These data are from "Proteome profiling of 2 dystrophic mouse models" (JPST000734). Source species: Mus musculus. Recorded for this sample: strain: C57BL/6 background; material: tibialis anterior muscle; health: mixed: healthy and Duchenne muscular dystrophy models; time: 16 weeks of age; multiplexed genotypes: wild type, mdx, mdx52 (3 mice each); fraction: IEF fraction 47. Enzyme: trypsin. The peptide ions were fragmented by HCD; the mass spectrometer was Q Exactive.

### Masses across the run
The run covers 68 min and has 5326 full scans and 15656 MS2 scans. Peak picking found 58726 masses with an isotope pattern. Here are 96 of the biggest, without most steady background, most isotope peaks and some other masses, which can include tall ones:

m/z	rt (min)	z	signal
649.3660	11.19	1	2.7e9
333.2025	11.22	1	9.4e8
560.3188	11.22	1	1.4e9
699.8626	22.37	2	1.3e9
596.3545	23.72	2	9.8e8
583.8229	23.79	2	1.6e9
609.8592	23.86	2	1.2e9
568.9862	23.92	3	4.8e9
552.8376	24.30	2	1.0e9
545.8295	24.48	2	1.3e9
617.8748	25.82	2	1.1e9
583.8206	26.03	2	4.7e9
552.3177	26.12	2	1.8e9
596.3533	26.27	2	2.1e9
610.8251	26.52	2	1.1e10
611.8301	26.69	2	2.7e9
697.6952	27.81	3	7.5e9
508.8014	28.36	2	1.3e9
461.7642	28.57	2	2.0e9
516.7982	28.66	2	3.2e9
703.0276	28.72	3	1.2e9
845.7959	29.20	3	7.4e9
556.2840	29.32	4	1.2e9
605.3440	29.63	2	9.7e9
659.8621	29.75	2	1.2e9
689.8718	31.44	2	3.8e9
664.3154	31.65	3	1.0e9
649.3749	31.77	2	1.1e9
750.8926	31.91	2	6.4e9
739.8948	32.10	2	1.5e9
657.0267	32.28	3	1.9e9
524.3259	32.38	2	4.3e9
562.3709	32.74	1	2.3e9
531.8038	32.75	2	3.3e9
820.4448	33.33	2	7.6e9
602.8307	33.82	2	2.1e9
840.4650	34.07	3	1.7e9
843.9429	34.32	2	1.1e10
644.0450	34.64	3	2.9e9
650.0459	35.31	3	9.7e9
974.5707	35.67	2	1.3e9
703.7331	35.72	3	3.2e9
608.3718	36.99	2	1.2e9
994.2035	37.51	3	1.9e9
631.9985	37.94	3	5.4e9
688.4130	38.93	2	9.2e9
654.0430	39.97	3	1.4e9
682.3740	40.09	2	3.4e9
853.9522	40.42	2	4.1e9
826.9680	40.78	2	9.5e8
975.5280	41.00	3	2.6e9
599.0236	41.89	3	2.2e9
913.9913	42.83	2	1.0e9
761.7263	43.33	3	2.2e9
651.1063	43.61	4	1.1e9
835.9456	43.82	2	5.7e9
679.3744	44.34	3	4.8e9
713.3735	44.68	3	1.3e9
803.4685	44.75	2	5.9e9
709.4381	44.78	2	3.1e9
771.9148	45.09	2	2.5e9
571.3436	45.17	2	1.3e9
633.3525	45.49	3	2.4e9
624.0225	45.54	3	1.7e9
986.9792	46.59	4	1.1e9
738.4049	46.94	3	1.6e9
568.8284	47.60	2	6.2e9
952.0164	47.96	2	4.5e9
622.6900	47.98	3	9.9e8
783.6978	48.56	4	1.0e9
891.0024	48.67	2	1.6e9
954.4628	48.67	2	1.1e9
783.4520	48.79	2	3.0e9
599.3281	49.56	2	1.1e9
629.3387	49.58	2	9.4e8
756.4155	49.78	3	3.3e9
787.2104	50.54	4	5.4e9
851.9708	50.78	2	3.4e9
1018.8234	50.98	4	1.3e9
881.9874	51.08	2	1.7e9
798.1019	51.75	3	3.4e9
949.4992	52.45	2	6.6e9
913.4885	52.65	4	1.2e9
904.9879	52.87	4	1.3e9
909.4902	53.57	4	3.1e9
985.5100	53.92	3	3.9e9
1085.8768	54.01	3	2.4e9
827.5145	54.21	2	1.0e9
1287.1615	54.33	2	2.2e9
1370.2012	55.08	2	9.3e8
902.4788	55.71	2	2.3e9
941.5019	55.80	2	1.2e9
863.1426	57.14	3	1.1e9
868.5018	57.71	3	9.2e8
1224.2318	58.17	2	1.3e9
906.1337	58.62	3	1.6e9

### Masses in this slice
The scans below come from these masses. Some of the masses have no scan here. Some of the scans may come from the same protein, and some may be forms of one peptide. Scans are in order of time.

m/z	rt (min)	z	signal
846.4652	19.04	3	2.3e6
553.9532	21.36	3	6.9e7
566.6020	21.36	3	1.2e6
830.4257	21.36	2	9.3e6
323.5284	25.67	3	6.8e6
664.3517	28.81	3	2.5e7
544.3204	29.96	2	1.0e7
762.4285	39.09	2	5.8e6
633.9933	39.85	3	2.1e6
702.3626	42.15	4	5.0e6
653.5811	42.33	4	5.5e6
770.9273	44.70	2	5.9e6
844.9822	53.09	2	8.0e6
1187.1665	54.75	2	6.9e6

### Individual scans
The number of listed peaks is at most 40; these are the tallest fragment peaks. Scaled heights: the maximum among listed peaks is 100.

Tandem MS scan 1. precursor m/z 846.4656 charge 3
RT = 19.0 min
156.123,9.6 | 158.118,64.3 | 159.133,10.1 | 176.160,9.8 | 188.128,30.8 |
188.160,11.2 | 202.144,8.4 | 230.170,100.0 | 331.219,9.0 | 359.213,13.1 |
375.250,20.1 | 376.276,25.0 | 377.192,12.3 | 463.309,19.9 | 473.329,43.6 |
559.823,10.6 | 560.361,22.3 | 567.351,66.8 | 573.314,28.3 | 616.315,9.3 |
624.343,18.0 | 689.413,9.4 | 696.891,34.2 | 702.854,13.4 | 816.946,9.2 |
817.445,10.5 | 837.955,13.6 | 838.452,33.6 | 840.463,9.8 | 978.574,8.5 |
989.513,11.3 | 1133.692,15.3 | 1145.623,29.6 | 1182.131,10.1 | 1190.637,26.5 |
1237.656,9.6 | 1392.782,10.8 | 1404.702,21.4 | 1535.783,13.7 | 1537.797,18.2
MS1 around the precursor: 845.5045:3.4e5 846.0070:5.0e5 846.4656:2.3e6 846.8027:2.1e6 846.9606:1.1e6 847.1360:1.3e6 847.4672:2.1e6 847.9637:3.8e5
Assignment: [+229.1629]-EQEK[+229.1629]GDGSDSK[+229.1629]ESPK[+229.1629]
Reliability: 99%
Marked peaks: 376.276 [y1 +K[+229.1629]]; 473.329 [y2 +P]; 560.361 [y3 +S]; 1133.692 [y6 +SK[+229.1629]E]; 567.351 [y6^2+]; 1392.782 [y9 +GSD]; 696.891 [y9^2+]; 359.213 [b1 +[+229.1629]-E]; 616.315 [b3 +QE]; 1145.623 [b6 +K[+229.1629]GD]; 573.314 [b6^2+]; 1404.702 [b9 +GSD]; 702.854 [b9^2+]; 989.513 [b12^2+ +SK[+229.1629]E]; 331.219 [a1]; 840.463 [precursor-H2O^3+]; 230.170 [whole tag]

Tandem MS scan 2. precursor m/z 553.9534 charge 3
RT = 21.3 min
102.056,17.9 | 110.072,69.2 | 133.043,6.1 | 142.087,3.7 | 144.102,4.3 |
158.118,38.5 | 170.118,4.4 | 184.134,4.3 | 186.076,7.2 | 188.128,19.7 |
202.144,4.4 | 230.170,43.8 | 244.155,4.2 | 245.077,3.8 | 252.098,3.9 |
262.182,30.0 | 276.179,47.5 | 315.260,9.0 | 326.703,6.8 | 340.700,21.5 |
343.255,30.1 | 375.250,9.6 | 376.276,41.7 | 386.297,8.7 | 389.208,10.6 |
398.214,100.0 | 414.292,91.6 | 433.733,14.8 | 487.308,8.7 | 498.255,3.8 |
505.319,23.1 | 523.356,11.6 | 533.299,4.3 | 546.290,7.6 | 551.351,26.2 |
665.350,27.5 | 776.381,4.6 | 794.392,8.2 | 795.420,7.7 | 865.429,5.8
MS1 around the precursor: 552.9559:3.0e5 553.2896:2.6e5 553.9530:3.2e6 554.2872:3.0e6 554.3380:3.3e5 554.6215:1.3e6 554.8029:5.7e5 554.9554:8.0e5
Assignment: [+229.1629]-LAHEDAEC[+57.0215]EK[+229.1629]
Reliability: 99%
Marked peaks: 376.276 [y1 +K[+229.1629]]; 505.319 [y2 +E]; 665.350 [y3 +C[+57.0215]]; 794.392 [y4 +E]; 865.429 [y5 +A]; 343.255 [b1 +[+229.1629]-L]; 414.292 [b2 +A]; 551.351 [b3 +H]; 276.179 [b3^2+]; 340.700 [b4^2+ +E]; 795.420 [b5 +D]; 398.214 [b5^2+]; 433.733 [b6^2+ +A]; 498.255 [b7^2+ +E]; 487.308 [y2-H2O]; 244.155 [y2-H2O^2+]; 776.381 [y4-H2O]; 389.208 [b5-H2O^2+]; 315.260 [a1]; 386.297 [a2]; 523.356 [a3]; 245.077 [int(ED)]; 102.056 [imm E]; 110.072 [imm H]; 133.043 [imm C(cam)]; 230.170 [whole tag]

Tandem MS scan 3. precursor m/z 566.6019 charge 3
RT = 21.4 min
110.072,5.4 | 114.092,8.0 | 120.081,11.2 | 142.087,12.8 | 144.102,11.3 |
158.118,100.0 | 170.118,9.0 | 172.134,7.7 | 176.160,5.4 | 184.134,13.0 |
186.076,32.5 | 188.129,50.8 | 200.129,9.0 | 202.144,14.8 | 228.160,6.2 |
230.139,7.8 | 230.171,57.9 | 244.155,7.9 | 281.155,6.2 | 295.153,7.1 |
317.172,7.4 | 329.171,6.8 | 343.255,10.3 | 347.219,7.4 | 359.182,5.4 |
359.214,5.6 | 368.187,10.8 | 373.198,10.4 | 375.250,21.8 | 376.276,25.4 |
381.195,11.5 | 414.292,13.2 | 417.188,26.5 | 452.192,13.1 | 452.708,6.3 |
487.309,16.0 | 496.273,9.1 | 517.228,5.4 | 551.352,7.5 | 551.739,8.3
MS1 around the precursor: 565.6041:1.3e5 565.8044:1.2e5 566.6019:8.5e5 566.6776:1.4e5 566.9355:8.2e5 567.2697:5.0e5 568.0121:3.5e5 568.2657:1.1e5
Against scan 2, this peptide measures about 37.95 Da heavier. Shared peaks include scan 2's b1, b2, b3 and y1. Shifted by that mass, divided by the ion's charge: scan 2's b5^2+ to 417.188, b6^2+ to 452.708, b7^2+ to 517.228.
Assignment: [+229.1629]-LAHEDAEC[+57.0215]EK[+229.1629] + a calcium ion in place of two protons (+37.947 Da) (site open)
Reliability: 90%
Marked peaks: 376.276 [y1 +K[+229.1629]]; 343.255 [b1 +[+229.1629]-L]; 414.292 [b2 +A]; 551.352 [b3 +H]; 417.188 [b5^2+ +ED[+37.9469]]; 452.708 [b6^2+ +A]; 517.228 [b7^2+ +E]; 487.309 [y2-H2O]; 244.155 [y2-H2O^2+]; 110.072 [imm H]; 230.171 [whole tag]

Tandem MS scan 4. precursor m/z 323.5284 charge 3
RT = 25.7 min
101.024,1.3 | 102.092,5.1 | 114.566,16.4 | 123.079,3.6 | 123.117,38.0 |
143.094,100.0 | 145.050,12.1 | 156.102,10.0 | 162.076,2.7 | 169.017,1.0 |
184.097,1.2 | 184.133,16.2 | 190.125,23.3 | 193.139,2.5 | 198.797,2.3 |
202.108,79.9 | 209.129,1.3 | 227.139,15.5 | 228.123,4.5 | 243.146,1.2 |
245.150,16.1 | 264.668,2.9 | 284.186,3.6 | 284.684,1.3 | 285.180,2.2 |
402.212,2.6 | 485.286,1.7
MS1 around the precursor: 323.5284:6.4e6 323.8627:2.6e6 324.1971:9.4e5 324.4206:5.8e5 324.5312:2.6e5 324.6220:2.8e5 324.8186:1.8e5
Assignment: no reliable match

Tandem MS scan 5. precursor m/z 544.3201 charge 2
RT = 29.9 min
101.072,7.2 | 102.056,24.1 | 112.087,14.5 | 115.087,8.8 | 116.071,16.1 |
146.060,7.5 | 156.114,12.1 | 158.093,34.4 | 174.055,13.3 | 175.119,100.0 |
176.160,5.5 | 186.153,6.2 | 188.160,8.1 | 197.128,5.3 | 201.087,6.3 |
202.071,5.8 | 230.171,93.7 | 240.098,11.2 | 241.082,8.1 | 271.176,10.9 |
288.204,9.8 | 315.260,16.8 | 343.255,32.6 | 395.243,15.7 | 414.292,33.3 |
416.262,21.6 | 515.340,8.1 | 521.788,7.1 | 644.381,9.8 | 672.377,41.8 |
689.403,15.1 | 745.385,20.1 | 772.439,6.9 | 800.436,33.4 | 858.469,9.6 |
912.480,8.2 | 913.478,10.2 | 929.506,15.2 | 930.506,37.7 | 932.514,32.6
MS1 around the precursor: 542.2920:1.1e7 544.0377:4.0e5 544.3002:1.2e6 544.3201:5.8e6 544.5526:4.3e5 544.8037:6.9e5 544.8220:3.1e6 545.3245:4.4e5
Assignment: [+229.1629]-LAEEQLR
Reliability: 95%
Marked peaks: 175.119 [y1 +R]; 288.204 [y2 +L]; 416.262 [y3 +Q]; 745.385 [y6 +AEE]; 343.255 [b1 +[+229.1629]-L]; 414.292 [b2 +A]; 672.377 [b4 +EE]; 800.436 [b5 +Q]; 158.093 [y1-NH3]; 271.176 [y2-NH3]; 315.260 [a1]; 515.340 [a3]; 644.381 [a4]; 772.439 [a5]; 201.087 [int(AE)]; 101.072 [imm Q]; 102.056 [imm E]; 112.087 [imm R-NH3]; 230.171 [whole tag]

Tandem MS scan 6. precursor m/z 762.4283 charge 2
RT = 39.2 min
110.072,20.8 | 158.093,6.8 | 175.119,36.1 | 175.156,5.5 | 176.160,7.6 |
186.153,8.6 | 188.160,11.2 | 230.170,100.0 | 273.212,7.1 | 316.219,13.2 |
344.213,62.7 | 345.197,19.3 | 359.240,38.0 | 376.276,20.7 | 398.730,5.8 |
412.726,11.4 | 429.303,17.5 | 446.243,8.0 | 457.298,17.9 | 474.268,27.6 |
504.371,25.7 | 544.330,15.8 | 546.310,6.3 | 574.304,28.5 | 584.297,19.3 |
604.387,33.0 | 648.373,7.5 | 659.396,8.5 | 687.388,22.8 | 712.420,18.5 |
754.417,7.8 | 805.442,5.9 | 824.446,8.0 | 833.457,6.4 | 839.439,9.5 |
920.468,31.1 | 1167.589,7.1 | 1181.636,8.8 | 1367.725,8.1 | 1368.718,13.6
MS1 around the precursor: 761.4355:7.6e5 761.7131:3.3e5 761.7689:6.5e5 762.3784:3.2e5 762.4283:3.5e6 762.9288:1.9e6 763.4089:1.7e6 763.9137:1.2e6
Assignment: [+229.1629]-NISFNDK[+100.0160]K[+229.1629]
Reliability: 90%
Marked peaks: 376.276 [y1 +K[+229.1629]]; 604.387 [y2 +K[+100.0160]]; 833.457 [y4 +ND]; 344.213 [b1 +[+229.1629]-N]; 457.298 [b2 +I]; 544.330 [b3 +S]; 805.442 [b5 +FN]; 920.468 [b6 +D]; 316.219 [a1]; 429.303 [a2]; 230.170 [whole tag]

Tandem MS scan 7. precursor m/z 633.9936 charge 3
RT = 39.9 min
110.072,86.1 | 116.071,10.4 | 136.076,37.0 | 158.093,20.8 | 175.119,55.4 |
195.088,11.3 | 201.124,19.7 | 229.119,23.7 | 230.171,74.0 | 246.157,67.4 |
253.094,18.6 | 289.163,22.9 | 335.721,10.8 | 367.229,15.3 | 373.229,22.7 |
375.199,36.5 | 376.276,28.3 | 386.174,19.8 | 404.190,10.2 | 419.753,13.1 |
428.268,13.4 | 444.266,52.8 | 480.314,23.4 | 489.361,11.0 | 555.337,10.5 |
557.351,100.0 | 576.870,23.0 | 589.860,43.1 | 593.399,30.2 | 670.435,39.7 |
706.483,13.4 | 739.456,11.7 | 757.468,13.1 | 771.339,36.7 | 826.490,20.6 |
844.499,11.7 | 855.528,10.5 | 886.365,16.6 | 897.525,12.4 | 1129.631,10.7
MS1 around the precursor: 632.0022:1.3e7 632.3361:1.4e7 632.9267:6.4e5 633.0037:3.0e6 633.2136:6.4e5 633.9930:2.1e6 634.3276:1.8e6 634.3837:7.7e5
Assignment: [+229.1629]-E[+14.0157]ALLSSAVDHGSDEAR
Reliability: 90%
Marked peaks: 175.119 [y1 +R]; 246.157 [y2 +A]; 375.199 [y3 +E]; 771.339 [y7]; 386.174 [y7^2+]; 886.365 [y8 +D]; 373.229 [b1 +[+229.1629]-E[+14.0157]]; 444.266 [b2 +A]; 557.351 [b3 +L]; 670.435 [b4 +L]; 757.468 [b5 +S]; 844.499 [b6 +S]; 1129.631 [b9 +AVD]; 158.093 [y1-NH3]; 739.456 [b5-H2O]; 826.490 [b6-H2O]; 897.525 [b7-H2O]; 195.088 [int(HG)]; 201.124 [int(LS)]; 253.094 [int(DH)]; 110.072 [imm H]; 230.171 [whole tag]

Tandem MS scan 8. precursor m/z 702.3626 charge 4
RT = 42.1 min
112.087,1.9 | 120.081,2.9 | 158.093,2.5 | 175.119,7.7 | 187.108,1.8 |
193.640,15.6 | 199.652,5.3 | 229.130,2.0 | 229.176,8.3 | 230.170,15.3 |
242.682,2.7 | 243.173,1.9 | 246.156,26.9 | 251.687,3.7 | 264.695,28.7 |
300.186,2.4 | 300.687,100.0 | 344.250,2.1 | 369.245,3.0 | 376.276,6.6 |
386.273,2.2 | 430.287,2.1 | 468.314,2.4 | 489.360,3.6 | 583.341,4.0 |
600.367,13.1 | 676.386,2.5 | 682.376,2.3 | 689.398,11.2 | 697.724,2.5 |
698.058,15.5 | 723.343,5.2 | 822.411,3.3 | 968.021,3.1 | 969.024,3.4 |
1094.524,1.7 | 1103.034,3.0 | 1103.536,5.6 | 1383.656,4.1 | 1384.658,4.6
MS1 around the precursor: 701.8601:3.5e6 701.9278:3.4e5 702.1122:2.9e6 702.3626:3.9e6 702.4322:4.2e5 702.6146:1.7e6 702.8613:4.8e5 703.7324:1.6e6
Assignment: not identified

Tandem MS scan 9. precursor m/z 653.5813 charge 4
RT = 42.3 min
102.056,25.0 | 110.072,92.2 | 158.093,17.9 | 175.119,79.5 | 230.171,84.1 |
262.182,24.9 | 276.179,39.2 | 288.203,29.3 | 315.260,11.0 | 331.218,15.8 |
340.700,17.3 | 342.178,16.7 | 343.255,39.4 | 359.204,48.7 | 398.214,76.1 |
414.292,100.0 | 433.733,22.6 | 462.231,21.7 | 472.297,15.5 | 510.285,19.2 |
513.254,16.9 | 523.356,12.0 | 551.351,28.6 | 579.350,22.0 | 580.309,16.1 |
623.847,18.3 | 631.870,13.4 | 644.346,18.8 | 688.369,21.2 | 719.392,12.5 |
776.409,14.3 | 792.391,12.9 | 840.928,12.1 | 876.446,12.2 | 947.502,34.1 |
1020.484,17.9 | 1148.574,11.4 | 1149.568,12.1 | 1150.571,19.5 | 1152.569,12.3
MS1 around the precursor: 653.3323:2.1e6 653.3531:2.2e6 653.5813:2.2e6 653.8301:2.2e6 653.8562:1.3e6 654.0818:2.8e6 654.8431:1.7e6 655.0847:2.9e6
Assignment: [+229.1629]-LAHEDAEC[+57.0215]EK[+229.1629]LM[+15.9949]ELYER isolated at M+1
Reliability: 99%
Marked peaks: 175.119 [y1 +R]; 580.309 [y4 +LYE]; 343.255 [b1 +[+229.1629]-L]; 414.292 [b2 +A]; 551.351 [b3 +H]; 276.179 [b3^2+]; 340.700 [b4^2+ +E]; 398.214 [b5^2+ +D]; 433.733 [b6^2+ +A]; 158.093 [y1-NH3]; 792.391 [y6-CH4SO]; 315.260 [a1]; 523.356 [a3]; 102.056 [imm E]; 110.072 [imm H]; 230.171 [whole tag]

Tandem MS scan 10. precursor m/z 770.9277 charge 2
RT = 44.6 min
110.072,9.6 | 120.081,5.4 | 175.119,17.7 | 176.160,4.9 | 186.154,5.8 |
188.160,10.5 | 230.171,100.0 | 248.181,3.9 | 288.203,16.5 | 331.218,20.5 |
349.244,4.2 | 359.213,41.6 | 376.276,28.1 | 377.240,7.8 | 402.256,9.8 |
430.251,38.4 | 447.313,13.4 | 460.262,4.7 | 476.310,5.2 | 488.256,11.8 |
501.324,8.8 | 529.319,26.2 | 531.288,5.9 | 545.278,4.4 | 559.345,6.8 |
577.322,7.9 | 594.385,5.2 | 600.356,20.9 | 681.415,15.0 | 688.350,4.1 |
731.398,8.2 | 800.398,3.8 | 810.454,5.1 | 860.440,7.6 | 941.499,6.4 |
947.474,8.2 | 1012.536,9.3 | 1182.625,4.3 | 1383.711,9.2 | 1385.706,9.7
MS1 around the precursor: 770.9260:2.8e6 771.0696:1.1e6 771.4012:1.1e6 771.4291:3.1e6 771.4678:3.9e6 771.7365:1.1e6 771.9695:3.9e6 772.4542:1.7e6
Assignment: [+229.1629]-EAVAMESFAK[+229.1629]
Reliability: 99%
Marked peaks: 376.276 [y1 +K[+229.1629]]; 447.313 [y2 +A]; 594.385 [y3 +F]; 681.415 [y4 +S]; 810.454 [y5 +E]; 941.499 [y6 +M]; 1012.536 [y7 +A]; 359.213 [b1 +[+229.1629]-E]; 430.251 [b2 +A]; 529.319 [b3 +V]; 600.356 [b4 +A]; 731.398 [b5 +M]; 860.440 [b6 +E]; 947.474 [b7 +S]; 331.218 [a1]; 402.256 [a2]; 501.324 [a3]; 120.081 [imm F]; 230.171 [whole tag]

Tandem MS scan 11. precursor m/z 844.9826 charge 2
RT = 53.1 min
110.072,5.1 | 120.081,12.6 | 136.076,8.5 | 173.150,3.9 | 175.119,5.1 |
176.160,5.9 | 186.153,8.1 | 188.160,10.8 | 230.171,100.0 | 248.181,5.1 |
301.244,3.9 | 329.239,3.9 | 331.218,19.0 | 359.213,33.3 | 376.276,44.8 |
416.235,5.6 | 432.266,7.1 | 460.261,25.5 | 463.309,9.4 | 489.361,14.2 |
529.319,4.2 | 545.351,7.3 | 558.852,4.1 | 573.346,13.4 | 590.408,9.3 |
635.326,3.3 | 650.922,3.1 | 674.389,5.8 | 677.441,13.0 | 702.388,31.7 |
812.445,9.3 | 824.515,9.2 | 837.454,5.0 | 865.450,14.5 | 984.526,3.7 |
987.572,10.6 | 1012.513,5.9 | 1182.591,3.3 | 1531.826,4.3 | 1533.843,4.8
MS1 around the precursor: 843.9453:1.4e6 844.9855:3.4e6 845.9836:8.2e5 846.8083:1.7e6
Assignment: [+229.1629]-ETLEYFSTLK[+229.1629]
Reliability: 99%
Marked peaks: 376.276 [y1 +K[+229.1629]]; 489.361 [y2 +L]; 590.408 [y3 +T]; 677.441 [y4 +S]; 824.515 [y5 +F]; 987.572 [y6 +Y]; 359.213 [b1 +[+229.1629]-E]; 460.261 [b2 +T]; 573.346 [b3 +L]; 702.388 [b4 +E]; 865.450 [b5 +Y]; 1012.513 [b6 +F]; 1182.591 [b8-H2O]; 331.218 [a1]; 432.266 [a2]; 545.351 [a3]; 674.389 [a4]; 837.454 [a5]; 984.526 [a6]; 120.081 [imm F]; 136.076 [imm Y]; 230.171 [whole tag]

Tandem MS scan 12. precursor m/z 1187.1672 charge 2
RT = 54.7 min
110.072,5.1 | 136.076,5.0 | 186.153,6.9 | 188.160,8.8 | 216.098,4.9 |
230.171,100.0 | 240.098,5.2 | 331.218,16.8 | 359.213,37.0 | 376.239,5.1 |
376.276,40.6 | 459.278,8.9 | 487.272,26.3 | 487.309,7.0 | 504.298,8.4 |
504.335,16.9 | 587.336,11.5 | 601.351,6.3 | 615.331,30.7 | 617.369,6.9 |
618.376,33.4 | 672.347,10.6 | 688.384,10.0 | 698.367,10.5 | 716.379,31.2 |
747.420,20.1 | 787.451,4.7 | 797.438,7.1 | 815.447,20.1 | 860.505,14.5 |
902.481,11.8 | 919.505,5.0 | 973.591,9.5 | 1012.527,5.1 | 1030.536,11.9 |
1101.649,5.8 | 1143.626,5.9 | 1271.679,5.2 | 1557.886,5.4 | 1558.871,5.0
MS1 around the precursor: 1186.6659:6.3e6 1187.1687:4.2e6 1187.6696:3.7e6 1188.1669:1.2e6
Assignment: [+229.1629]-EQQTVSQLQQLLENQK[+229.1629] isolated at M+1
Reliability: 99%
Marked peaks: 376.276 [y1 +K[+229.1629]]; 504.335 [y2 +Q]; 618.376 [y3 +N]; 747.420 [y4 +E]; 860.505 [y5 +L]; 973.591 [y6 +L]; 1101.649 [y7 +Q]; 1557.886 [y11]; 359.213 [b1 +[+229.1629]-E]; 487.272 [b2 +Q]; 615.331 [b3 +Q]; 716.379 [b4 +T]; 815.447 [b5 +V]; 902.481 [b6 +S]; 1030.536 [b7 +Q]; 1143.626 [b8 +L]; 1271.679 [b9 +Q]; 487.309 [y2-NH3]; 601.351 [y3-NH3]; 698.367 [b4-H2O]; 797.438 [b5-H2O]; 1012.527 [b7-H2O]; 331.218 [a1]; 459.278 [a2]; 587.336 [a3]; 688.384 [a4]; 787.451 [a5]; 216.098 [int(SQ)]; 230.171 [whole tag]

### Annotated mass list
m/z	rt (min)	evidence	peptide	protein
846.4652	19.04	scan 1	[+229.1629]-EQEK[+229.1629]GDGSDSK[+229.1629]ESPK[+229.1629]	Larp1
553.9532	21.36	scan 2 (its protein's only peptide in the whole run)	[+229.1629]-LAHEDAEC[+57.0215]EK[+229.1629]	Abcf2 (rests on one peptide)
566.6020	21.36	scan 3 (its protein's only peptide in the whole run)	[+229.1629]-LAHEDAEC[+57.0215]EK[+229.1629] plus a calcium ion in place of two protons (+37.947 Da), site not determined	Abcf2 (rests on one peptide)
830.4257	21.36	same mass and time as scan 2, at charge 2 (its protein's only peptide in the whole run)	[+229.1629]-LAHEDAEC[+57.0215]EK[+229.1629]	Abcf2 (rests on one peptide)
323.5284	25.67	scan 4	no label	-
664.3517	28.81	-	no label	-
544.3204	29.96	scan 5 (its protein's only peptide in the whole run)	[+229.1629]-LAEEQLR	Arglu1 (rests on one peptide)
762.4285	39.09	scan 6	[+229.1629]-NISFNDK[+100.0160]K[+229.1629]	Msn (or a close relative)
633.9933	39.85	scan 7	[+229.1629]-E[+14.0157]ALLSSAVDHGSDEAR	Cct2
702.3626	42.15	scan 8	no label	-
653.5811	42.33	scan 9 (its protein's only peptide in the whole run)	[+229.1629]-LAHEDAEC[+57.0215]EK[+229.1629]LM[+15.9949]ELYER isolated at M+1	Abcf2 (rests on one peptide)
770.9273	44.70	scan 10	[+229.1629]-EAVAMESFAK[+229.1629]	Cct2
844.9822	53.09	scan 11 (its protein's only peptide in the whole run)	[+229.1629]-ETLEYFSTLK[+229.1629]	Rabggta (rests on one peptide)
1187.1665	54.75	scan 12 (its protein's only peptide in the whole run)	[+229.1629]-EQQTVSQLQQLLENQK[+229.1629] isolated at M+1	Uaca (rests on one peptide)

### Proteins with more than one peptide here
- Scans 2, 3 and 9: 2 peptides of ATP-binding cassette sub-family F member 2 (Abcf2, Q99LE6). These scans cover residues 184-200 of its 628 residues.
- Scans 7 and 10: 2 peptides of T-complex protein 1 subunit beta (Cct2, P80314). These scans cover residues 139-154 and 432-441 of its 535 residues.